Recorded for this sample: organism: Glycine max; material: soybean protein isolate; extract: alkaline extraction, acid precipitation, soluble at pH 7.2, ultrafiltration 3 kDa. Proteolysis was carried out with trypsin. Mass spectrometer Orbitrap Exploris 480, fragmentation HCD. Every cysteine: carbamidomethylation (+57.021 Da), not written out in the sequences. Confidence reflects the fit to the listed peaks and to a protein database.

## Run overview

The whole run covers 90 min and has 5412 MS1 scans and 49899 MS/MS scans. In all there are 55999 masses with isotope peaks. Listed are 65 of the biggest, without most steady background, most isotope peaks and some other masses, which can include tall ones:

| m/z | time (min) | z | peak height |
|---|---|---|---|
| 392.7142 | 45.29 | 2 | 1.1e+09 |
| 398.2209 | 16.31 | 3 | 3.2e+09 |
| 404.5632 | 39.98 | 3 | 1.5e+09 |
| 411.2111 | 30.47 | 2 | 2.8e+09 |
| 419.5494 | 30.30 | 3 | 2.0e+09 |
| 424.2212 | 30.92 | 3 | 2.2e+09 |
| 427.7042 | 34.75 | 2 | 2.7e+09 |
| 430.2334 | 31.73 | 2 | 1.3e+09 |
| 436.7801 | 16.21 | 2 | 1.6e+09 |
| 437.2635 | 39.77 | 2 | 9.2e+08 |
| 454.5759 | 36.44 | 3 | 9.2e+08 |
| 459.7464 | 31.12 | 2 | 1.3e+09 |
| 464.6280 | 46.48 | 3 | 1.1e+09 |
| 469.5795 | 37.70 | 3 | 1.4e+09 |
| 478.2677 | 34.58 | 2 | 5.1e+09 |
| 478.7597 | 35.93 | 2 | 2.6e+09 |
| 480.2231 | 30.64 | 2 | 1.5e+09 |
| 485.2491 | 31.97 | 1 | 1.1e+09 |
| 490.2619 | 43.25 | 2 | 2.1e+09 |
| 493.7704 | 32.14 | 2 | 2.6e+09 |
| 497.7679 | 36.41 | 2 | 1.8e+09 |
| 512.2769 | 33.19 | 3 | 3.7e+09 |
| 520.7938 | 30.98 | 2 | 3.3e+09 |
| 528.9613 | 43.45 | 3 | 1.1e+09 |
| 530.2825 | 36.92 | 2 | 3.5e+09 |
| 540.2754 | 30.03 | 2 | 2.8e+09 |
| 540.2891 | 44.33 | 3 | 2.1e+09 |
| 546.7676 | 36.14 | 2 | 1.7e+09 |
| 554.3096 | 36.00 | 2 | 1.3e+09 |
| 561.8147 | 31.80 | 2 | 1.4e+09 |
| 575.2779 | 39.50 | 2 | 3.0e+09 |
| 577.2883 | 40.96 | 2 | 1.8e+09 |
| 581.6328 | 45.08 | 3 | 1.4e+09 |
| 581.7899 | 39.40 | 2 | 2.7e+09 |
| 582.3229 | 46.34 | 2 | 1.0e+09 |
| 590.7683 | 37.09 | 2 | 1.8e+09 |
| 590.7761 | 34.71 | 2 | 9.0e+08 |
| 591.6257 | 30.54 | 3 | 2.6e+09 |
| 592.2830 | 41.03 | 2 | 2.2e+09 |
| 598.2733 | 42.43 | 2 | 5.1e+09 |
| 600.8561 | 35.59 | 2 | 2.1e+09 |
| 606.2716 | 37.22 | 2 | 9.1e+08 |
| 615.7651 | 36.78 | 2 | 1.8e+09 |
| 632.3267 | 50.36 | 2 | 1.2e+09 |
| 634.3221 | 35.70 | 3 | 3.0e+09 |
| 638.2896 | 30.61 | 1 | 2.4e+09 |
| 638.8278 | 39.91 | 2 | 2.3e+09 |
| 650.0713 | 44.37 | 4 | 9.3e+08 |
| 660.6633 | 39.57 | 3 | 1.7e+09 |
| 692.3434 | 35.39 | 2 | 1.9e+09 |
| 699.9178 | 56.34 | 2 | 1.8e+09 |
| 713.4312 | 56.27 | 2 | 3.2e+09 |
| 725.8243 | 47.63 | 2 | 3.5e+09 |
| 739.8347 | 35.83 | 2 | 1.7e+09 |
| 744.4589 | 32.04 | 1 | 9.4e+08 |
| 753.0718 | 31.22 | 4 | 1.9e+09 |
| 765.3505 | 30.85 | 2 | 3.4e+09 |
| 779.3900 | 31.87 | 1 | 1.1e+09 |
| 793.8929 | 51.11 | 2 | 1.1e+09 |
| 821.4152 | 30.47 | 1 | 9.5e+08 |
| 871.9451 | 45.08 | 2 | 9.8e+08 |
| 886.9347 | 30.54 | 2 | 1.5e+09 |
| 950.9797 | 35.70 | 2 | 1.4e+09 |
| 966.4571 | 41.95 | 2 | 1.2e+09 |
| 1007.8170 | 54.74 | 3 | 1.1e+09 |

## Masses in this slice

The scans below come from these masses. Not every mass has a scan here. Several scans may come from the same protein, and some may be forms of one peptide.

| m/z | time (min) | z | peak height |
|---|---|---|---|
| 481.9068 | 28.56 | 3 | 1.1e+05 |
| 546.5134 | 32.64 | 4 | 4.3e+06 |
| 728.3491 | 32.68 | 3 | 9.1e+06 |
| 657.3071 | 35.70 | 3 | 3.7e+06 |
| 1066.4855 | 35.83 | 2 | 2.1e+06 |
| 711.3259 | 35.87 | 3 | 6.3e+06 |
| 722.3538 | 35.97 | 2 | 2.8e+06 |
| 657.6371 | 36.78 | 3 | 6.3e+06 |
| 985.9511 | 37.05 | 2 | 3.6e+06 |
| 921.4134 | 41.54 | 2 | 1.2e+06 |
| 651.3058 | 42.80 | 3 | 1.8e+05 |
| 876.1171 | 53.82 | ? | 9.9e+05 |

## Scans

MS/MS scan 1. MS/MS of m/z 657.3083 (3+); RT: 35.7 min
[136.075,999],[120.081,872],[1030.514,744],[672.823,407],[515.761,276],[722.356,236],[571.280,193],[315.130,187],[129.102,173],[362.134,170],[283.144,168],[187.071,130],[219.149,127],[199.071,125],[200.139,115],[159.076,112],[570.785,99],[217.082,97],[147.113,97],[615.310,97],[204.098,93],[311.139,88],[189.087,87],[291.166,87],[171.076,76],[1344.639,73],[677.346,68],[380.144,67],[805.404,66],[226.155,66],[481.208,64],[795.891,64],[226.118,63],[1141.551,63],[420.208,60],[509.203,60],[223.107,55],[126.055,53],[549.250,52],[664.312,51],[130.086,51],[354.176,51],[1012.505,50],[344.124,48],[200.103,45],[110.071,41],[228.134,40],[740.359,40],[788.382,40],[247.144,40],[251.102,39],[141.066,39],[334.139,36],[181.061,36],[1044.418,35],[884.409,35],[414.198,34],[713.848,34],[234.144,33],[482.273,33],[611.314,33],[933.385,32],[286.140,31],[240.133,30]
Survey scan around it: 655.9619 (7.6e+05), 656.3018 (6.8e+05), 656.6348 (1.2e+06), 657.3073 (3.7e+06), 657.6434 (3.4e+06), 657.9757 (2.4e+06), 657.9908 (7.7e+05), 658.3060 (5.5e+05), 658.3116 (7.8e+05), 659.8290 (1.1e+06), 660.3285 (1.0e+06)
Putative peptide: ESYFVDAQPQQKEEGSK
Confidence: 0.99
Other possibilities: -
From: Beta-conglycinin beta subunit 2 (CG-4, F7J077)
Assignments:
[136.075,999] <immonium Y>,[120.081,872] <immonium F>,[1030.514,744] <y9>,[672.823,407] <y12^2+>,[515.761,276] <y9^2+>,[722.356,236] <y13^2+>,[571.280,193] <y10-NH3^2+>,[315.130,187] <int. DAQ>,[129.102,173] <y1-H2O>,[362.134,170] <b3-H2O>,[283.144,168] <int. YF-CO>,[187.071,130] <int. DA>,[219.149,127] <int. FV-CO>,[199.071,125] <b2-H2O>,[200.139,115] <n/a>,[159.076,112] <int. DA-CO>,[570.785,99] <y10-H2O^2+>,[217.082,97] <b2>,[147.113,97] <y1>,[615.310,97] <y11^2+>,[204.098,93] <n/a>,[311.139,88] <int. YF>,[189.087,87] <a2>,[291.166,87] <y3>,[171.076,76] <n/a>,[1344.639,73] <y12>,[677.346,68] <y6>,[380.144,67] <b3>,[805.404,66] <y7>,[226.155,66] <n/a>,[481.208,64] <n/a>,[795.891,64] <y14^2+>,[226.118,63] <int. QP>,[1141.551,63] <y10-NH3>,[420.208,60] <y4>,[509.203,60] <b4-H2O>,[223.107,55] <int. SY-CO>,[126.055,53] <n/a>,[549.250,52] <y5>,[664.312,51] <y12-NH3^2+>,[130.086,51] <y1-NH3>,[354.176,51] <int. QPQ>,[1012.505,50] <y9-H2O>,[344.124,48] <n/a>,[200.103,45] <int. AQ>,[110.071,41] <n/a>,[228.134,40] <n/a>,[740.359,40] <int. PQQKEE>,[788.382,40] <y7-NH3>,[247.144,40] <int. FV>,[251.102,39] <int. SY>,[141.066,39] <n/a>,[334.139,36] <n/a>,[181.061,36] <n/a>,[1044.418,35] <n/a>,[884.409,35] <n/a>,[414.198,34] <int. VDAQ>,[713.848,34] <y13-NH3^2+>,[234.144,33] <y2>,[482.273,33] <int. PQQK>,[611.314,33] <int. PQQKE>,[933.385,32] <n/a>,[286.140,31] <int. VDA>,[240.133,30] <n/a>

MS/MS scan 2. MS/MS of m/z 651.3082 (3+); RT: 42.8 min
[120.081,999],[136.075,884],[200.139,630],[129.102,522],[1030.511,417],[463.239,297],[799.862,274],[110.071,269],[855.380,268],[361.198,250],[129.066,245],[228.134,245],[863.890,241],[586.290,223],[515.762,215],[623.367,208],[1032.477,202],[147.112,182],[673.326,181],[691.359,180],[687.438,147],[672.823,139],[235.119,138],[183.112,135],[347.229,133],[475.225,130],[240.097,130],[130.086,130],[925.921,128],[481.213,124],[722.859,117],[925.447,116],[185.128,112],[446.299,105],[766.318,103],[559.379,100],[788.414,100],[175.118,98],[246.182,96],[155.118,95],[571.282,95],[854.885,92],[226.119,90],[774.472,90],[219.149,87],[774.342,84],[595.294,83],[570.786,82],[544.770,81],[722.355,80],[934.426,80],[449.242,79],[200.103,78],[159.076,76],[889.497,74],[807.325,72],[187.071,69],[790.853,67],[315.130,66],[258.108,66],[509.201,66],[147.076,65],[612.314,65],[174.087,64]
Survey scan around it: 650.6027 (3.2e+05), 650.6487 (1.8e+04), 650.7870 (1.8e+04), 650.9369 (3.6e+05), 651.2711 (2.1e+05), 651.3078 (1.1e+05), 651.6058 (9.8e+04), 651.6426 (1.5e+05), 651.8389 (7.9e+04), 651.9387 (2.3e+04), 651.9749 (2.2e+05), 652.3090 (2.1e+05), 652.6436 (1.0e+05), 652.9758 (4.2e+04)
Putative peptide: ES(-h2o)YFVDAQPQQKEEGSK
Confidence: 0.25
Other possibilities: E(-h2o)SYFVDAQPQQKEEGSK (0.15); anything else (0.60)
From: Beta-conglycinin beta subunit 2 (CG-4, F7J077), if the peptide is right
Assignments (best match):
[120.081,999] <immonium F>,[136.075,884] <immonium Y>,[200.139,630] <n/a>,[129.102,522] <y1-H2O>,[1030.511,417] <y9>,[463.239,297] <n/a>,[799.862,274] <n/a>,[110.071,269] <n/a>,[855.380,268] <n/a>,[361.198,250] <n/a>,[129.066,245] <n/a>,[228.134,245] <n/a>,[863.890,241] <n/a>,[586.290,223] <n/a>,[515.762,215] <y9^2+>,[623.367,208] <n/a>,[1032.477,202] <n/a>,[147.112,182] <y1>,[673.326,181] <y12^2+ 13C>,[691.359,180] <n/a>,[687.438,147] <n/a>,[672.823,139] <y12^2+>,[235.119,138] <n/a>,[183.112,135] <n/a>,[347.229,133] <n/a>,[475.225,130] <n/a>,[240.097,130] <n/a>,[130.086,130] <y1-NH3>,[925.921,128] <n/a>,[481.213,124] <n/a>,[722.859,117] <y13^2+ 13C>,[925.447,116] <n/a>,[185.128,112] <n/a>,[446.299,105] <n/a>,[766.318,103] <n/a>,[559.379,100] <n/a>,[788.414,100] <n/a>,[175.118,98] <n/a>,[246.182,96] <n/a>,[155.118,95] <n/a>,[571.282,95] <y10-NH3^2+>,[854.885,92] <n/a>,[226.119,90] <n/a>,[774.472,90] <n/a>,[219.149,87] <n/a>,[774.342,84] <n/a>,[595.294,83] <n/a>,[570.786,82] <y10-H2O^2+>,[544.770,81] <n/a>,[722.355,80] <y13^2+>,[934.426,80] <n/a>,[449.242,79] <n/a>,[200.103,78] <n/a>,[159.076,76] <n/a>,[889.497,74] <n/a>,[807.325,72] <n/a>,[187.071,69] <n/a>,[790.853,67] <n/a>,[315.130,66] <int. DAQ>,[258.108,66] <n/a>,[509.201,66] <b4>,[147.076,65] <n/a>,[612.314,65] <n/a>,[174.087,64] <n/a>

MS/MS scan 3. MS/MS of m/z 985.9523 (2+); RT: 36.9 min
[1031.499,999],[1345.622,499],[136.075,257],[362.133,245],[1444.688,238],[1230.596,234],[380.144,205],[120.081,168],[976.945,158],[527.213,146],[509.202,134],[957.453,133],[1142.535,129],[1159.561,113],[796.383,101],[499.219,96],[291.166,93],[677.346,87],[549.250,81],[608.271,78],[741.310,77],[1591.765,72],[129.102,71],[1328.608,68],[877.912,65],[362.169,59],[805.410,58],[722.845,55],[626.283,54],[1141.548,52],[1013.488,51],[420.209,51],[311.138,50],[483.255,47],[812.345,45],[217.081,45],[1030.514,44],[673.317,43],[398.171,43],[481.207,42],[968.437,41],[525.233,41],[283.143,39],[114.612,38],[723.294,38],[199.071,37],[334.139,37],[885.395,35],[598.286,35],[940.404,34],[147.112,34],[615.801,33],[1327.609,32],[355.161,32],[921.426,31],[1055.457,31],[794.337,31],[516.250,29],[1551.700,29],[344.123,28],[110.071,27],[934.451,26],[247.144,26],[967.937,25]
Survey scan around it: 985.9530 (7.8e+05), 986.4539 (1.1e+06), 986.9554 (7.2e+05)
Compared with scan 1, the neutral mass is about 0.99 Da heavier. Recurring here: that scan's b2, b3, y1, y3, y4, y5, y6 and y7. Shifted by that mass, divided by the ion's charge: scan 1's y9 to 1031.499, y9^2+ to 516.250, y11^2+ to 615.801, y12 to 1345.622, y12^2+ to 673.317.
Putative peptide: ESYFVDAQPQ(deam)QKEEGSK
Confidence: 0.90
Other possibilities: ESYFVDAQPQQ(deam)KEEGSK (0.05)
From: Beta-conglycinin beta subunit 2 (CG-4, F7J077)
Assignments (best match):
[1031.499,999] <y9>,[1345.622,499] <y12>,[136.075,257] <immonium Y>,[362.133,245] <b3-H2O>,[1444.688,238] <y13>,[1230.596,234] <y11>,[380.144,205] <b3>,[120.081,168] <immonium F>,[976.945,158] <p-H2O^2+>,[527.213,146] <b4>,[509.202,134] <b4-H2O>,[957.453,133] <n/a>,[1142.535,129] <y10-NH3>,[1159.561,113] <y10>,[796.383,101] <y14^2+>,[499.219,96] <a4>,[291.166,93] <y3>,[677.346,87] <y6>,[549.250,81] <y5>,[608.271,78] <b5-H2O>,[741.310,77] <b6>,[1591.765,72] <y14>,[129.102,71] <y1-H2O>,[1328.608,68] <y12-NH3>,[877.912,65] <y15^2+>,[362.169,59] <int. FVD>,[805.410,58] <y7>,[722.845,55] <y13^2+>,[626.283,54] <b5>,[1141.548,52] <y10-H2O>,[1013.488,51] <y9-H2O>,[420.209,51] <y4>,[311.138,50] <int. YF>,[483.255,47] <int. PQ(deam)QK>,[812.345,45] <b7>,[217.081,45] <b2>,[1030.514,44] <n/a>,[673.317,43] <y12^2+>,[398.171,43] <int. SYF>,[481.207,42] <n/a>,[968.437,41] <n/a>,[525.233,41] <int. YFVD>,[283.143,39] <int. YF-CO>,[114.612,38] <n/a>,[723.294,38] <b6-H2O>,[199.071,37] <b2-H2O>,[334.139,37] <n/a>,[885.395,35] <n/a>,[598.286,35] <a5>,[940.404,34] <b8>,[147.112,34] <y1>,[615.801,33] <y11^2+>,[1327.609,32] <y12-H2O>,[355.161,32] <int. QPQ(deam)>,[921.426,31] <y16^2+>,[1055.457,31] <n/a>,[794.337,31] <b7-H2O>,[516.250,29] <y9^2+>,[1551.700,29] <b13>,[344.123,28] <n/a>,[110.071,27] <n/a>,[934.451,26] <y8>,[247.144,26] <int. FV>,[967.937,25] <n/a>

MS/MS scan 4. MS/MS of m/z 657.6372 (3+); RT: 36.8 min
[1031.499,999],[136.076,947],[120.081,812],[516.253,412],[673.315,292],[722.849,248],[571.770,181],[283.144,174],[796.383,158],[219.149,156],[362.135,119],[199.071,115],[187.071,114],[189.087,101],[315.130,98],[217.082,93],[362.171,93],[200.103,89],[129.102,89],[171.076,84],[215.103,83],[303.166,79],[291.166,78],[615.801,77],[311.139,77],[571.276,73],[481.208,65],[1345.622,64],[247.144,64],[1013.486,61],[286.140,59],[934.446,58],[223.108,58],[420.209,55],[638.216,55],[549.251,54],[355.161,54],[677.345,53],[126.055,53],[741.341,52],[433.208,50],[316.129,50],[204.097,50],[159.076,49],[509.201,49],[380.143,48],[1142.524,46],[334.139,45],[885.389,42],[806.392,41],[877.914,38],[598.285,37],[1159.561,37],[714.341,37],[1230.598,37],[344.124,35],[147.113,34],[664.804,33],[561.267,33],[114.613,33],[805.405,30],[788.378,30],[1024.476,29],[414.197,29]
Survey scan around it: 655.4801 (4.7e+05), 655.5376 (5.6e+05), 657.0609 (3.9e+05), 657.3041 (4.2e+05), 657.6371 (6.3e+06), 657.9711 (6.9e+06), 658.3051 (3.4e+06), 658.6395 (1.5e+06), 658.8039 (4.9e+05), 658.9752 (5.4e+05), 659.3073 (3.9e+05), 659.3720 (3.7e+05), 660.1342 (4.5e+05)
Putative peptide: ESYFVDAQPQ(deam)QKEEGSK
Confidence: 0.50
Other possibilities: ESYFVDAQPQQ(deam)KEEGSK (0.50)
From: Beta-conglycinin beta subunit 2 (CG-4, F7J077)
Assignments (best match):
[1031.499,999] <y9>,[136.076,947] <immonium Y>,[120.081,812] <immonium F>,[516.253,412] <y9^2+>,[673.315,292] <y12^2+>,[722.849,248] <y13^2+>,[571.770,181] <y10-NH3^2+>,[283.144,174] <int. YF-CO>,[796.383,158] <y14^2+>,[219.149,156] <int. FV-CO>,[362.135,119] <b3-H2O>,[199.071,115] <b2-H2O>,[187.071,114] <int. DA>,[189.087,101] <a2>,[315.130,98] <int. DAQ>,[217.082,93] <b2>,[362.171,93] <int. FVD>,[200.103,89] <int. AQ>,[129.102,89] <y1-H2O>,[171.076,84] <n/a>,[215.103,83] <int. VD>,[303.166,79] <n/a>,[291.166,78] <y3>,[615.801,77] <y11^2+>,[311.139,77] <int. YF>,[571.276,73] <y10-H2O^2+>,[481.208,65] <n/a>,[1345.622,64] <y12>,[247.144,64] <int. FV>,[1013.486,61] <y9-H2O>,[286.140,59] <int. VDA>,[934.446,58] <y8>,[223.108,58] <n/a>,[420.209,55] <y4>,[638.216,55] <n/a>,[549.251,54] <y5>,[355.161,54] <int. QPQ(deam)>,[677.345,53] <y6>,[126.055,53] <n/a>,[741.341,52] <int. PQ(deam)QKEE>,[433.208,50] <int. FVDA>,[316.129,50] <n/a>,[204.097,50] <n/a>,[159.076,49] <int. DA-CO>,[509.201,49] <b4-H2O>,[380.143,48] <b3>,[1142.524,46] <y10-NH3>,[334.139,45] <n/a>,[885.389,42] <n/a>,[806.392,41] <n/a>,[877.914,38] <y15^2+>,[598.285,37] <n/a>,[1159.561,37] <y10>,[714.341,37] <y13-NH3^2+>,[1230.598,37] <y11>,[344.124,35] <n/a>,[147.113,34] <y1>,[664.804,33] <y12-NH3^2+>,[561.267,33] <n/a>,[114.613,33] <n/a>,[805.405,30] <y7>,[788.378,30] <y7-NH3>,[1024.476,29] <n/a>,[414.197,29] <int. VDAQ>

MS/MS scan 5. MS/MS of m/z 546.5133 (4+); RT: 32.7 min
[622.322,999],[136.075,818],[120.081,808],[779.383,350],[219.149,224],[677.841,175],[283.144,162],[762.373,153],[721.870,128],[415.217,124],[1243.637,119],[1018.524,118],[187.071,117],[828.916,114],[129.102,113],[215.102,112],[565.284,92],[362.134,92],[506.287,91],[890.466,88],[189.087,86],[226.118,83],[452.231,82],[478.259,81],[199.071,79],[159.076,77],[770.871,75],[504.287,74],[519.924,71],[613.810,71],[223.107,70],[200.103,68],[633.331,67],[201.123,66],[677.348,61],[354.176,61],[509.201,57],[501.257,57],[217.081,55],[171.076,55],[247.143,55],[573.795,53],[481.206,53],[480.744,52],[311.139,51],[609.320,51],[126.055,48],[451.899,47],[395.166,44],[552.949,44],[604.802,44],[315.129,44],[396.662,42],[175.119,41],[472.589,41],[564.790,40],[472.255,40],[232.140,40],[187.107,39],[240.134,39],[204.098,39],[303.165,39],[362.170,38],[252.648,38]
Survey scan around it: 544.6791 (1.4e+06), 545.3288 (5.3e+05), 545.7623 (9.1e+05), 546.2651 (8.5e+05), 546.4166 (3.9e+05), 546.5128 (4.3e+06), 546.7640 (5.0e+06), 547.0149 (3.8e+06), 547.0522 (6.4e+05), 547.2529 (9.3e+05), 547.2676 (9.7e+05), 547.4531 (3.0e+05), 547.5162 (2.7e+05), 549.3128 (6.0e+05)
Against scan 1, this peptide measures about 213.12 Da heavier. Recurring here: that scan's b2. Moved by the same mass: scan 1's y3 to 504.287 (y5 here), y4 to 633.331 (y6 here), y5 to 762.373 (y7 here), y6 to 890.466 (y8 here), y7 to 1018.524 (y9 here).
Putative peptide: ESYFVDAQPQQKEEGSKGR
Confidence: 0.99
Other possibilities: -
From: Beta-conglycinin beta subunit 2 (CG-4, F7J077)
Assignments:
[622.322,999] <y11^2+>,[136.075,818] <immonium Y>,[120.081,808] <immonium F>,[779.383,350] <y14^2+>,[219.149,224] <int. FV-CO>,[677.841,175] <y12-NH3^2+>,[283.144,162] <int. YF-CO>,[762.373,153] <y7>,[721.870,128] <y13^2+>,[415.217,124] <y11^3+>,[1243.637,119] <y11>,[1018.524,118] <y9>,[187.071,117] <int. DA>,[828.916,114] <y15^2+>,[129.102,113] <n/a>,[215.102,112] <int. VD>,[565.284,92] <y10-NH3^2+>,[362.134,92] <b3-H2O>,[506.287,91] <n/a>,[890.466,88] <y8>,[189.087,86] <a2>,[226.118,83] <int. QP>,[452.231,82] <n/a>,[478.259,81] <n/a>,[199.071,79] <b2-H2O>,[159.076,77] <int. DA-CO>,[770.871,75] <y14-NH3^2+>,[504.287,74] <y5>,[519.924,71] <y14^3+>,[613.810,71] <y11-NH3^2+>,[223.107,70] <n/a>,[200.103,68] <int. AQ>,[633.331,67] <y6>,[201.123,66] <n/a>,[677.348,61] <y12-H2O^2+>,[354.176,61] <int. QPQ>,[509.201,57] <b4-H2O>,[501.257,57] <y9-NH3^2+>,[217.081,55] <b2>,[171.076,55] <n/a>,[247.143,55] <int. FV>,[573.795,53] <y10^2+>,[481.206,53] <n/a>,[480.744,52] <n/a>,[311.139,51] <int. YF>,[609.320,51] <n/a>,[126.055,48] <n/a>,[451.899,47] <n/a>,[395.166,44] <n/a>,[552.949,44] <y15^3+>,[604.802,44] <n/a>,[315.129,44] <int. DAQ>,[396.662,42] <n/a>,[175.119,41] <y1>,[472.589,41] <n/a>,[564.790,40] <y10-H2O^2+>,[472.255,40] <n/a>,[232.140,40] <y2>,[187.107,39] <int. VD-CO>,[240.134,39] <n/a>,[204.098,39] <n/a>,[303.165,39] <n/a>,[362.170,38] <int. FVD>,[252.648,38] <y5^2+>

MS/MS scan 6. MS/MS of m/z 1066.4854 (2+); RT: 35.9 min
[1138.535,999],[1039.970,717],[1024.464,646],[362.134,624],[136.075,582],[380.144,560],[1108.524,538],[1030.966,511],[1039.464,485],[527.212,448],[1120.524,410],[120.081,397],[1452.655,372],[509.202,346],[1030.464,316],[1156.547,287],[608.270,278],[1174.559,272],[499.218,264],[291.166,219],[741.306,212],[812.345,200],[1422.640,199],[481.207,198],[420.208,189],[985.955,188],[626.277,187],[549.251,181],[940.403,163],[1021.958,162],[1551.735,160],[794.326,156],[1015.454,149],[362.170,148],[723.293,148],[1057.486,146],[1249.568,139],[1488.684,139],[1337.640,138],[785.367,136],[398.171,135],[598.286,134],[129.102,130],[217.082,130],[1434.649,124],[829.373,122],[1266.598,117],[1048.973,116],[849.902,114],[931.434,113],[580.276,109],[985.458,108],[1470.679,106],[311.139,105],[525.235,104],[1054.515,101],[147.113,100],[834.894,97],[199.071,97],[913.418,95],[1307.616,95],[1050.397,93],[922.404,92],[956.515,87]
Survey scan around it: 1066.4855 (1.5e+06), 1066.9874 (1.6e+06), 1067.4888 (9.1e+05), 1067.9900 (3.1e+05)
Relative to scan 1, the neutral mass is about 162.05 Da heavier. Recurring here: scan 1's b2, b3, y1, y3, y4 and y5.
Putative peptide: ESYFVDAQPQQK(hex)EEGSK
Confidence: 0.90
Other possibilities: -
From: Beta-conglycinin beta subunit 2 (CG-4, F7J077)
Assignments:
[1138.535,999] <n/a>,[1039.970,717] <n/a>,[1024.464,646] <n/a>,[362.134,624] <b3-H2O>,[136.075,582] <immonium Y>,[380.144,560] <b3>,[1108.524,538] <n/a>,[1030.966,511] <n/a>,[1039.464,485] <n/a>,[527.212,448] <b4>,[1120.524,410] <n/a>,[120.081,397] <immonium F>,[1452.655,372] <n/a>,[509.202,346] <b4-H2O>,[1030.464,316] <n/a>,[1156.547,287] <n/a>,[608.270,278] <b5-H2O>,[1174.559,272] <y9-H2O>,[499.218,264] <a4>,[291.166,219] <y3>,[741.306,212] <b6>,[812.345,200] <b7>,[1422.640,199] <n/a>,[481.207,198] <n/a>,[420.208,189] <y4>,[985.955,188] <n/a>,[626.277,187] <b5>,[549.251,181] <y5>,[940.403,163] <b8>,[1021.958,162] <n/a>,[1551.735,160] <n/a>,[794.326,156] <n/a>,[1015.454,149] <n/a>,[362.170,148] <int. FVD>,[723.293,148] <b6-H2O>,[1057.486,146] <p-H2O^2+>,[1249.568,139] <n/a>,[1488.684,139] <y12-H2O>,[1337.640,138] <n/a>,[785.367,136] <n/a>,[398.171,135] <int. SYF>,[598.286,134] <a5>,[129.102,130] <y1-H2O>,[217.082,130] <b2>,[1434.649,124] <n/a>,[829.373,122] <n/a>,[1266.598,117] <n/a>,[1048.973,116] <n/a>,[849.902,114] <n/a>,[931.434,113] <n/a>,[580.276,109] <n/a>,[985.458,108] <n/a>,[1470.679,106] <n/a>,[311.139,105] <n/a>,[525.235,104] <int. YFVD>,[1054.515,101] <n/a>,[147.113,100] <y1>,[834.894,97] <n/a>,[199.071,97] <b2-H2O>,[913.418,95] <n/a>,[1307.616,95] <n/a>,[1050.397,93] <n/a>,[922.404,92] <n/a>,[956.515,87] <n/a>

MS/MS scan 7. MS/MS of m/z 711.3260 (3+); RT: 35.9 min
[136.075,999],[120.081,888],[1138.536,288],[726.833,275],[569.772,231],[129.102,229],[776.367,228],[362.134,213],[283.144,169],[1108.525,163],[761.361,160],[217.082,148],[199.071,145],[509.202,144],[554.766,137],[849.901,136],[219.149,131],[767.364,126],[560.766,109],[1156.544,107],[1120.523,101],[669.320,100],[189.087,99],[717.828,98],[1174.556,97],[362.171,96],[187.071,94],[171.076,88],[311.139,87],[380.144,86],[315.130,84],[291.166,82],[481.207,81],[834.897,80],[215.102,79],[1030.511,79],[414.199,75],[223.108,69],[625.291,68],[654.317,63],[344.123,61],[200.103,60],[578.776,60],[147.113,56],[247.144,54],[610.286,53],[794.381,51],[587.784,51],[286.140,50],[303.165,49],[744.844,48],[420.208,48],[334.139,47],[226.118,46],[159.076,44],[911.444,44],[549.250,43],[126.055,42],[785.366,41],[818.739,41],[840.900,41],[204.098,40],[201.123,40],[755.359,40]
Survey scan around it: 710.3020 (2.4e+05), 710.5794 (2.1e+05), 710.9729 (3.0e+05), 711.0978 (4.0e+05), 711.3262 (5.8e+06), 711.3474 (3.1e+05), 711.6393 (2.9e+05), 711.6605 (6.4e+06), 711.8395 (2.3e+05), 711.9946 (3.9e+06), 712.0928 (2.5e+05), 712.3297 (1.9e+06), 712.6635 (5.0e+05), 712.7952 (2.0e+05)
Putative peptide: ESYFVDAQPQQK(hex)EEGSK
Confidence: 0.35
Other possibilities: anything else (0.65)
From: Beta-conglycinin beta subunit 2 (CG-4, F7J077), if the peptide is right
Assignments:
[136.075,999] <immonium Y>,[120.081,888] <immonium F>,[1138.536,288] <n/a>,[726.833,275] <n/a>,[569.772,231] <n/a>,[129.102,229] <y1-H2O>,[776.367,228] <n/a>,[362.134,213] <b3-H2O>,[283.144,169] <int. YF-CO>,[1108.525,163] <n/a>,[761.361,160] <n/a>,[217.082,148] <b2>,[199.071,145] <b2-H2O>,[509.202,144] <b4-H2O>,[554.766,137] <n/a>,[849.901,136] <n/a>,[219.149,131] <int. FV-CO>,[767.364,126] <n/a>,[560.766,109] <n/a>,[1156.544,107] <n/a>,[1120.523,101] <n/a>,[669.320,100] <n/a>,[189.087,99] <a2>,[717.828,98] <n/a>,[1174.556,97] <y9-H2O>,[362.171,96] <int. FVD>,[187.071,94] <int. DA>,[171.076,88] <n/a>,[311.139,87] <int. YF>,[380.144,86] <b3>,[315.130,84] <int. DAQ>,[291.166,82] <y3>,[481.207,81] <n/a>,[834.897,80] <n/a>,[215.102,79] <int. VD>,[1030.511,79] <n/a>,[414.199,75] <int. VDAQ>,[223.108,69] <n/a>,[625.291,68] <n/a>,[654.317,63] <n/a>,[344.123,61] <n/a>,[200.103,60] <int. AQ>,[578.776,60] <n/a>,[147.113,56] <y1>,[247.144,54] <int. FV>,[610.286,53] <n/a>,[794.381,51] <y13-H2O^2+>,[587.784,51] <y9-H2O^2+>,[286.140,50] <int. VDA>,[303.165,49] <n/a>,[744.844,48] <y12-H2O^2+>,[420.208,48] <y4>,[334.139,47] <n/a>,[226.118,46] <int. QP>,[159.076,44] <int. DA-CO>,[911.444,44] <n/a>,[549.250,43] <y5>,[126.055,42] <n/a>,[785.366,41] <n/a>,[818.739,41] <n/a>,[840.900,41] <n/a>,[204.098,40] <n/a>,[201.123,40] <n/a>,[755.359,40] <n/a>

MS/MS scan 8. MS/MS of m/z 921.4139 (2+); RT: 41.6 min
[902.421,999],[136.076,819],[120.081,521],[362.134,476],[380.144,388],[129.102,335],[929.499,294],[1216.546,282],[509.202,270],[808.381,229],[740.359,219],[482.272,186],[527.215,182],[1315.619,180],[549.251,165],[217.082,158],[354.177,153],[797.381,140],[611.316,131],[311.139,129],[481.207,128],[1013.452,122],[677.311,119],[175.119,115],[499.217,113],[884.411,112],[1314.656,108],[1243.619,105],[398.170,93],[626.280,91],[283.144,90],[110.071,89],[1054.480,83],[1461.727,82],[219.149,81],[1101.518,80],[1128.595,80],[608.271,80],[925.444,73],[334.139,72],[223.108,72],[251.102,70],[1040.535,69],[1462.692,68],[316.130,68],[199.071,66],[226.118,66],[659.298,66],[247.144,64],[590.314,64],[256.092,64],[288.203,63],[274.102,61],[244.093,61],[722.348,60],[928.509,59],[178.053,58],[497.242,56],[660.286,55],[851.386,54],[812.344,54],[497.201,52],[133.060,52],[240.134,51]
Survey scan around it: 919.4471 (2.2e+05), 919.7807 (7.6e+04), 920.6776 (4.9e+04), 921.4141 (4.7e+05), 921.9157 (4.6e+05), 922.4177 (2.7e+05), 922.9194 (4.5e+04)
Compared with scan 1, this peptide measures about 128.09 Da lighter. Recurring here: scan 1's b2 and b3. Shifted by that mass: scan 1's y6 to 549.251 (y5 here), y7 to 677.311 (y6 here), y9 to 902.421 (y8 here), y12 to 1216.546 (y11 here).
Putative peptide: ESYFVDAQPQQKEEGS
Confidence: 0.99
Other possibilities: -
From: Beta-conglycinin beta subunit 2 (CG-4, F7J077)
Assignments:
[902.421,999] <y8>,[136.076,819] <immonium Y>,[120.081,521] <immonium F>,[362.134,476] <b3-H2O>,[380.144,388] <b3>,[129.102,335] <n/a>,[929.499,294] <n/a>,[1216.546,282] <y11>,[509.202,270] <b4-H2O>,[808.381,229] <n/a>,[740.359,219] <int. PQQKEE>,[482.272,186] <int. PQQK>,[527.215,182] <b4>,[1315.619,180] <y12>,[549.251,165] <y5>,[217.082,158] <b2>,[354.177,153] <int. QPQ>,[797.381,140] <n/a>,[611.316,131] <int. PQQKE>,[311.139,129] <int. YF>,[481.207,128] <n/a>,[1013.452,122] <y9-NH3>,[677.311,119] <y6>,[175.119,115] <n/a>,[499.217,113] <a4>,[884.411,112] <y8-H2O>,[1314.656,108] <n/a>,[1243.619,105] <n/a>,[398.170,93] <int. SYF>,[626.280,91] <b5>,[283.144,90] <int. YF-CO>,[110.071,89] <n/a>,[1054.480,83] <n/a>,[1461.727,82] <n/a>,[219.149,81] <int. FV-CO>,[1101.518,80] <y10>,[1128.595,80] <n/a>,[608.271,80] <b5-H2O>,[925.444,73] <n/a>,[334.139,72] <n/a>,[223.108,72] <int. SY-CO>,[251.102,70] <int. SY>,[1040.535,69] <n/a>,[1462.692,68] <y13>,[316.130,68] <n/a>,[199.071,66] <b2-H2O>,[226.118,66] <int. QP>,[659.298,66] <y6-H2O>,[247.144,64] <int. FV>,[590.314,64] <n/a>,[256.092,64] <n/a>,[288.203,63] <n/a>,[274.102,61] <y3-H2O>,[244.093,61] <n/a>,[722.348,60] <n/a>,[928.509,59] <n/a>,[178.053,58] <n/a>,[497.242,56] <int. SYFV>,[660.286,55] <y6-NH3>,[851.386,54] <n/a>,[812.344,54] <b7>,[497.201,52] <n/a>,[133.060,52] <n/a>,[240.134,51] <n/a>

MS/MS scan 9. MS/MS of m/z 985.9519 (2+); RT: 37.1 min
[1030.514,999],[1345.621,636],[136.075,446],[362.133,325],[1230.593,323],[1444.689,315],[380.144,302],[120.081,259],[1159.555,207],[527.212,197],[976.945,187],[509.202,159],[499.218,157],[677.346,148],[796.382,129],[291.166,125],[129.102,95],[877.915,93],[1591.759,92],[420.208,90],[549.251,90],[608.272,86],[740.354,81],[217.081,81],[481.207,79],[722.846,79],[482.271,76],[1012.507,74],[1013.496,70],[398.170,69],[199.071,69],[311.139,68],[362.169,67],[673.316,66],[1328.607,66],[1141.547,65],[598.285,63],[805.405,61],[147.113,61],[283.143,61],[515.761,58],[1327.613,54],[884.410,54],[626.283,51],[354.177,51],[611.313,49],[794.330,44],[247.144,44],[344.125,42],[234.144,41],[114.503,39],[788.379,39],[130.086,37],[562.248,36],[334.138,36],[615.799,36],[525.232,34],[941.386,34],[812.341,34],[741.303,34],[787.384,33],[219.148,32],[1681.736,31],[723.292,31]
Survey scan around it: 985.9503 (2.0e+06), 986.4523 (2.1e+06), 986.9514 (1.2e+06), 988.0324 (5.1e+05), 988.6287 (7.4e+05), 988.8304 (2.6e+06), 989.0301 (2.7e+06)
The same precursor as scan 3 and at about the same time. A modification may sit on another residue here, which would move the fragments between the two sites. Recurring here: scan 3's y11^2+, y12, y12^2+, y13, y13^2+, y14, y14^2+ and y15^2+.
Putative peptide: ESYFVDAQ(deam)PQQKEEGSK
Confidence: 0.99
Other possibilities: -
From: Beta-conglycinin beta subunit 2 (CG-4, F7J077)
Assignments:
[1030.514,999] <y9>,[1345.621,636] <y12>,[136.075,446] <immonium Y>,[362.133,325] <b3-H2O>,[1230.593,323] <y11>,[1444.689,315] <y13>,[380.144,302] <b3>,[120.081,259] <immonium F>,[1159.555,207] <y10>,[527.212,197] <b4>,[976.945,187] <p-H2O^2+>,[509.202,159] <b4-H2O>,[499.218,157] <a4>,[677.346,148] <y6>,[796.382,129] <y14^2+>,[291.166,125] <y3>,[129.102,95] <y1-H2O>,[877.915,93] <y15^2+>,[1591.759,92] <y14>,[420.208,90] <y4>,[549.251,90] <y5>,[608.272,86] <b5-H2O>,[740.354,81] <int. PQQKEE>,[217.081,81] <b2>,[481.207,79] <n/a>,[722.846,79] <y13^2+>,[482.271,76] <int. PQQK>,[1012.507,74] <y9-H2O>,[1013.496,70] <y9-NH3>,[398.170,69] <int. SYF>,[199.071,69] <b2-H2O>,[311.139,68] <int. YF>,[362.169,67] <int. FVD>,[673.316,66] <y12^2+>,[1328.607,66] <y12-H2O 13C>,[1141.547,65] <y10-H2O>,[598.285,63] <a5>,[805.405,61] <y7>,[147.113,61] <y1>,[283.143,61] <int. YF-CO>,[515.761,58] <y9^2+>,[1327.613,54] <y12-H2O>,[884.410,54] <n/a>,[626.283,51] <b5>,[354.177,51] <int. PQQ>,[611.313,49] <int. PQQKE>,[794.330,44] <b7-H2O>,[247.144,44] <int. FV>,[344.125,42] <n/a>,[234.144,41] <y2>,[114.503,39] <n/a>,[788.379,39] <y7-NH3>,[130.086,37] <y1-NH3>,[562.248,36] <n/a>,[334.138,36] <n/a>,[615.799,36] <y11^2+>,[525.232,34] <int. YFVD>,[941.386,34] <b8>,[812.341,34] <b7>,[741.303,34] <b6>,[787.384,33] <n/a>,[219.148,32] <int. FV-CO>,[1681.736,31] <n/a>,[723.292,31] <b6-H2O>

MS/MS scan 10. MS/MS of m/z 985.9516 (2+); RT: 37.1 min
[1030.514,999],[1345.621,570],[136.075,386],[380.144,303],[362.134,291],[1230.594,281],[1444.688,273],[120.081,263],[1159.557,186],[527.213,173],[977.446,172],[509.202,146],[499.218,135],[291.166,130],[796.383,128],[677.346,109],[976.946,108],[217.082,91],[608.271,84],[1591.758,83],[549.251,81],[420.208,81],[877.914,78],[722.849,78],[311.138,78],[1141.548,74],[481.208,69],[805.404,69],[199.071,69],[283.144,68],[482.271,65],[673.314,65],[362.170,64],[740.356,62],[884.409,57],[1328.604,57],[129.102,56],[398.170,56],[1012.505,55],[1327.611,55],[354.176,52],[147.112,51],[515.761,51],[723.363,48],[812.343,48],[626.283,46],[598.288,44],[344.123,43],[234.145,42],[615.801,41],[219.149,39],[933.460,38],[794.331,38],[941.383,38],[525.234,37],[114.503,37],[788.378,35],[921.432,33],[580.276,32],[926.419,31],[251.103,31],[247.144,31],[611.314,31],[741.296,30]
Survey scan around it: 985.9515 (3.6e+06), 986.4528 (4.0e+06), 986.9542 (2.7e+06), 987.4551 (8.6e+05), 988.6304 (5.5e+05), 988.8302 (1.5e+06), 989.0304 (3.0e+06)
Same precursor as scan 9 and at about the same time. The peaks in common include that scan's y11^2+, y12, y12^2+, y13, y13^2+, y14, y14^2+ and y15^2+.
Putative peptide: ESYFVDAQ(deam)PQQKEEGSK
Confidence: 0.99
Other possibilities: -
From: Beta-conglycinin beta subunit 2 (CG-4, F7J077)
Assignments:
[1030.514,999] <y9>,[1345.621,570] <y12>,[136.075,386] <immonium Y>,[380.144,303] <b3>,[362.134,291] <b3-H2O>,[1230.594,281] <y11>,[1444.688,273] <y13>,[120.081,263] <immonium F>,[1159.557,186] <y10>,[527.213,173] <b4>,[977.446,172] <p-NH3^2+>,[509.202,146] <b4-H2O>,[499.218,135] <a4>,[291.166,130] <y3>,[796.383,128] <y14^2+>,[677.346,109] <y6>,[976.946,108] <p-H2O^2+>,[217.082,91] <b2>,[608.271,84] <b5-H2O>,[1591.758,83] <y14>,[549.251,81] <y5>,[420.208,81] <y4>,[877.914,78] <y15^2+>,[722.849,78] <y13^2+>,[311.138,78] <int. YF>,[1141.548,74] <y10-H2O>,[481.208,69] <n/a>,[805.404,69] <y7>,[199.071,69] <b2-H2O>,[283.144,68] <int. YF-CO>,[482.271,65] <int. PQQK>,[673.314,65] <y12^2+>,[362.170,64] <int. FVD>,[740.356,62] <int. PQQKEE>,[884.409,57] <n/a>,[1328.604,57] <y12-NH3>,[129.102,56] <y1-H2O>,[398.170,56] <int. SYF>,[1012.505,55] <y9-H2O>,[1327.611,55] <y12-H2O>,[354.176,52] <int. PQQ>,[147.112,51] <y1>,[515.761,51] <y9^2+>,[723.363,48] <n/a>,[812.343,48] <b7>,[626.283,46] <b5>,[598.288,44] <a5>,[344.123,43] <n/a>,[234.145,42] <y2>,[615.801,41] <y11^2+>,[219.149,39] <int. FV-CO>,[933.460,38] <y8>,[794.331,38] <b7-H2O>,[941.383,38] <b8>,[525.234,37] <int. YFVD>,[114.503,37] <n/a>,[788.378,35] <y7-NH3>,[921.432,33] <y16^2+>,[580.276,32] <y10^2+>,[926.419,31] <n/a>,[251.103,31] <int. SY>,[247.144,31] <int. FV>,[611.314,31] <int. PQQKE>,[741.296,30] <n/a>

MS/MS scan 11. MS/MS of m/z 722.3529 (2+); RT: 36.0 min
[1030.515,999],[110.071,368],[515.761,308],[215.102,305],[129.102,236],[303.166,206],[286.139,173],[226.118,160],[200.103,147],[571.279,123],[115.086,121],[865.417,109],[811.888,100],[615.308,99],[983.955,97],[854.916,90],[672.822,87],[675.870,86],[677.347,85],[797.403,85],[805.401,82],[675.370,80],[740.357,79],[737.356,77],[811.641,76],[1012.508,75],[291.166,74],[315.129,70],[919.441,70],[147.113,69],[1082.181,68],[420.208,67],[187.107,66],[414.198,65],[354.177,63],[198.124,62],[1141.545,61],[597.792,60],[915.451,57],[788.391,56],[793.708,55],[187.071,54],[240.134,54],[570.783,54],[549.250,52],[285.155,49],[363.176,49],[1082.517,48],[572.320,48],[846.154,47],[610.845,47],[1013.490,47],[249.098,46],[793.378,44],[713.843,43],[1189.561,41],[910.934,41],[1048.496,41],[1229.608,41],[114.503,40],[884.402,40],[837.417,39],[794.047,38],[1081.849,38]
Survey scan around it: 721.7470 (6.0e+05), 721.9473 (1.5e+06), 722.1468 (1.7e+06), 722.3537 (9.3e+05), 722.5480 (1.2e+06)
Relative to scan 1, this peptide measures about 526.21 Da lighter. The peaks in common include that scan's y4, y5, y6, y7, y9, y9^2+, y11^2+ and y12^2+.
Putative peptide: VDAQPQQKEEGSK
Confidence: 0.99
Other possibilities: -
From: Beta-conglycinin beta subunit 2 (CG-4, F7J077)
Assignments:
[1030.515,999] <y9>,[110.071,368] <n/a>,[515.761,308] <y9^2+>,[215.102,305] <b2>,[129.102,236] <y1-H2O>,[303.166,206] <n/a>,[286.139,173] <b3>,[226.118,160] <int. QP>,[200.103,147] <int. AQ>,[571.279,123] <y10-NH3^2+>,[115.086,121] <n/a>,[865.417,109] <n/a>,[811.888,100] <n/a>,[615.308,99] <y11^2+>,[983.955,97] <n/a>,[854.916,90] <n/a>,[672.822,87] <y12^2+>,[675.870,86] <n/a>,[677.347,85] <y6>,[797.403,85] <n/a>,[805.401,82] <y7>,[675.370,80] <n/a>,[740.357,79] <int. PQQKEE>,[737.356,77] <n/a>,[811.641,76] <n/a>,[1012.508,75] <y9-H2O>,[291.166,74] <y3>,[315.129,70] <int. DAQ>,[919.441,70] <n/a>,[147.113,69] <y1>,[1082.181,68] <n/a>,[420.208,67] <y4>,[187.107,66] <a2>,[414.198,65] <b4>,[354.177,63] <int. QPQ>,[198.124,62] <int. QP-CO>,[1141.545,61] <y10-NH3>,[597.792,60] <n/a>,[915.451,57] <y8-H2O>,[788.391,56] <n/a>,[793.708,55] <n/a>,[187.071,54] <int. DA>,[240.134,54] <n/a>,[570.783,54] <y10-H2O^2+>,[549.250,52] <y5>,[285.155,49] <n/a>,[363.176,49] <n/a>,[1082.517,48] <n/a>,[572.320,48] <n/a>,[846.154,47] <n/a>,[610.845,47] <n/a>,[1013.490,47] <y9-NH3>,[249.098,46] <n/a>,[793.378,44] <n/a>,[713.843,43] <p-NH3^2+>,[1189.561,41] <n/a>,[910.934,41] <n/a>,[1048.496,41] <n/a>,[1229.608,41] <y11>,[114.503,40] <n/a>,[884.402,40] <n/a>,[837.417,39] <n/a>,[794.047,38] <n/a>,[1081.849,38] <n/a>

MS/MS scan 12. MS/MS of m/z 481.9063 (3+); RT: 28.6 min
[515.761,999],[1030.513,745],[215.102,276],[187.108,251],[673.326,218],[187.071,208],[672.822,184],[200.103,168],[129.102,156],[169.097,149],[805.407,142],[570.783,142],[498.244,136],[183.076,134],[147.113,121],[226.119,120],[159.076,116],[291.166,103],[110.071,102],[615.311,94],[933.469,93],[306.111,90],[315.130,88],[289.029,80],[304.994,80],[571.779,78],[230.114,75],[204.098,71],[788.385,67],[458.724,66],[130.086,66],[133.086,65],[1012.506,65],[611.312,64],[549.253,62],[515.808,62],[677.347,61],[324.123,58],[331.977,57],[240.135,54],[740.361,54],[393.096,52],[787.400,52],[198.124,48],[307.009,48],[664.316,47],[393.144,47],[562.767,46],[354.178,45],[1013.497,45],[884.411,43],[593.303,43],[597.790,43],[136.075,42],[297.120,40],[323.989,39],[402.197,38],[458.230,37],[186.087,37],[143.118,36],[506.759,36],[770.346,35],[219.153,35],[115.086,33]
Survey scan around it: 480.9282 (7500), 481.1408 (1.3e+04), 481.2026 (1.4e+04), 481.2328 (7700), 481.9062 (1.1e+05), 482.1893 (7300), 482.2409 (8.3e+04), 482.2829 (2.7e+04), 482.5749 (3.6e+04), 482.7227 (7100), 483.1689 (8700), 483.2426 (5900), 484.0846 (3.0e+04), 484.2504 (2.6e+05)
Same neutral mass as scan 11, in a different charge state, but 7 min earlier. The peaks in common include that scan's y3, y5, y6, y7, y9, y9^2+, y11^2+ and y12^2+.
Putative peptide: VDAQPQQKEEGSK
Confidence: 0.99
Other possibilities: -
From: Beta-conglycinin beta subunit 2 (CG-4, F7J077)
Assignments:
[515.761,999] <y9^2+>,[1030.513,745] <y9>,[215.102,276] <b2>,[187.108,251] <a2>,[673.326,218] <y12^2+ 13C>,[187.071,208] <int. DA>,[672.822,184] <y12^2+>,[200.103,168] <int. AQ>,[129.102,156] <y1-H2O>,[169.097,149] <n/a>,[805.407,142] <y7>,[570.783,142] <y10-H2O^2+>,[498.244,136] <n/a>,[183.076,134] <n/a>,[147.113,121] <y1>,[226.119,120] <int. QP>,[159.076,116] <int. DA-CO>,[291.166,103] <y3>,[110.071,102] <n/a>,[615.311,94] <y11^2+>,[933.469,93] <y8>,[306.111,90] <n/a>,[315.130,88] <int. DAQ>,[289.029,80] <n/a>,[304.994,80] <n/a>,[571.779,78] <n/a>,[230.114,75] <n/a>,[204.098,71] <n/a>,[788.385,67] <y7-NH3>,[458.724,66] <y8-NH3^2+>,[130.086,66] <y1-NH3>,[133.086,65] <n/a>,[1012.506,65] <y9-H2O>,[611.312,64] <int. PQQKE>,[549.253,62] <y5>,[515.808,62] <n/a>,[677.347,61] <y6>,[324.123,58] <n/a>,[331.977,57] <n/a>,[240.135,54] <n/a>,[740.361,54] <int. PQQKEE>,[393.096,52] <n/a>,[787.400,52] <y7-H2O>,[198.124,48] <int. QP-CO>,[307.009,48] <n/a>,[664.316,47] <y12-NH3^2+>,[393.144,47] <n/a>,[562.767,46] <n/a>,[354.178,45] <int. QPQ>,[1013.497,45] <y9-NH3>,[884.411,43] <n/a>,[593.303,43] <n/a>,[597.790,43] <n/a>,[136.075,42] <n/a>,[297.120,40] <n/a>,[323.989,39] <n/a>,[402.197,38] <y4-H2O>,[458.230,37] <y8-H2O^2+>,[186.087,37] <n/a>,[143.118,36] <n/a>,[506.759,36] <y9-H2O^2+>,[770.346,35] <n/a>,[219.153,35] <n/a>,[115.086,33] <n/a>

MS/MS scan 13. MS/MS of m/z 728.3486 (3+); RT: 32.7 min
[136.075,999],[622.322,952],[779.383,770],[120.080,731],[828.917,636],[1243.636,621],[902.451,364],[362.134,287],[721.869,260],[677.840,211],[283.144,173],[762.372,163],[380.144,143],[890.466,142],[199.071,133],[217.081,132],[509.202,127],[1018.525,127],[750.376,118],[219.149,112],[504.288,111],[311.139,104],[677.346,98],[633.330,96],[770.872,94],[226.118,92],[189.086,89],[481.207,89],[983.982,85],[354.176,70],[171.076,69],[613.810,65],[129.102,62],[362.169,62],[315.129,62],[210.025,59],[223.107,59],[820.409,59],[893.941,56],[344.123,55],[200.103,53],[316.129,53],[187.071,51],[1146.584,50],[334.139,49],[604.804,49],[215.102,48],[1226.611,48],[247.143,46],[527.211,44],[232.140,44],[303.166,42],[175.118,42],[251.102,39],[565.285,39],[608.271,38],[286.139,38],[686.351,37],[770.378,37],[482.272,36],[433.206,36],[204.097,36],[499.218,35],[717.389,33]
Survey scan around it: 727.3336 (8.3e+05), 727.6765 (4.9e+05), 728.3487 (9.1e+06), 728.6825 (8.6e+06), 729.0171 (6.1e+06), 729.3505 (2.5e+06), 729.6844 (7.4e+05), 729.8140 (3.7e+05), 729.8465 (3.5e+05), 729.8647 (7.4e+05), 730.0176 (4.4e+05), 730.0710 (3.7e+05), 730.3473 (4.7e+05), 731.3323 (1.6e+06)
Same neutral mass as scan 5, in a different charge state and at about the same time. Recurring here: that scan's y7, y8, y9, y11, y11^2+, y13^2+, y14^2+ and y15^2+.
Putative peptide: ESYFVDAQPQQKEEGSKGR
Confidence: 0.99
Other possibilities: -
From: Beta-conglycinin beta subunit 2 (CG-4, F7J077)
Assignments:
[136.075,999] <immonium Y>,[622.322,952] <y11^2+>,[779.383,770] <y14^2+>,[120.080,731] <immonium F>,[828.917,636] <y15^2+>,[1243.636,621] <y11>,[902.451,364] <y16^2+>,[362.134,287] <b3-H2O>,[721.869,260] <y13^2+>,[677.840,211] <y12-NH3^2+>,[283.144,173] <int. YF-CO>,[762.372,163] <y7>,[380.144,143] <b3>,[890.466,142] <y8>,[199.071,133] <b2-H2O>,[217.081,132] <b2>,[509.202,127] <b4-H2O>,[1018.525,127] <y9>,[750.376,118] <n/a>,[219.149,112] <int. FV-CO>,[504.288,111] <y5>,[311.139,104] <int. YF>,[677.346,98] <y12-H2O^2+>,[633.330,96] <y6>,[770.872,94] <y14-NH3^2+>,[226.118,92] <int. QP>,[189.086,89] <a2>,[481.207,89] <n/a>,[983.982,85] <y17^2+>,[354.176,70] <int. QPQ>,[171.076,69] <n/a>,[613.810,65] <y11-NH3^2+>,[129.102,62] <n/a>,[362.169,62] <int. FVD>,[315.129,62] <int. DAQ>,[210.025,59] <n/a>,[223.107,59] <int. SY-CO>,[820.409,59] <y15-NH3^2+>,[893.941,56] <y16-NH3^2+>,[344.123,55] <n/a>,[200.103,53] <int. AQ>,[316.129,53] <n/a>,[187.071,51] <int. DA>,[1146.584,50] <y10>,[334.139,49] <n/a>,[604.804,49] <n/a>,[215.102,48] <int. VD>,[1226.611,48] <y11-NH3>,[247.143,46] <int. FV>,[527.211,44] <b4>,[232.140,44] <y2>,[303.166,42] <n/a>,[175.118,42] <y1>,[251.102,39] <int. SY>,[565.285,39] <y10-NH3^2+>,[608.271,38] <b5-H2O>,[286.139,38] <int. VDA>,[686.351,37] <y12^2+>,[770.378,37] <y14-H2O^2+>,[482.272,36] <int. PQQK>,[433.206,36] <int. FVDA>,[204.097,36] <n/a>,[499.218,35] <a4>,[717.389,33] <n/a>

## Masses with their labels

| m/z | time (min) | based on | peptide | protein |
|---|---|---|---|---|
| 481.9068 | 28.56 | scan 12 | VDAQPQQKEEGSK | CG-4 |
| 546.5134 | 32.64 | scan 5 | ESYFVDAQPQQKEEGSKGR | CG-4 |
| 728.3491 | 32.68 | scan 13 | ESYFVDAQPQQKEEGSKGR | CG-4 |
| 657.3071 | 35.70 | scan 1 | ESYFVDAQPQQKEEGSK | CG-4 |
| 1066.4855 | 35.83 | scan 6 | ESYFVDAQPQQK(hex)EEGSK | CG-4 |
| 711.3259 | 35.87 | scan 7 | ESYFVDAQPQQK(hex)EEGSK (only a guess) | CG-4, if the peptide is right |
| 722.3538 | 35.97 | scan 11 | VDAQPQQKEEGSK | CG-4 |
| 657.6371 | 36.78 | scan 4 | ESYFVDAQPQ(deam)QKEEGSK (site uncertain) | CG-4 |
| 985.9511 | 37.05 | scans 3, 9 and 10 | ESYFVDAQ(deam)PQQKEEGSK | CG-4 |
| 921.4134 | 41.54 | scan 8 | ESYFVDAQPQQKEEGS | CG-4 |
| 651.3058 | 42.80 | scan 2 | ES(-h2o)YFVDAQPQQKEEGSK (only a guess) | CG-4, if the peptide is right |
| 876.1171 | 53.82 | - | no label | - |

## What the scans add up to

- Scans 1, 3, 4, 5, 6, 8, 9, 10, 11, 12 and 13: 4 peptides of Beta-conglycinin beta subunit 2 (CG-4, F7J077). These scans cover residues 409-427 of its 439 residues. Scans 2 and 7 may belong here too.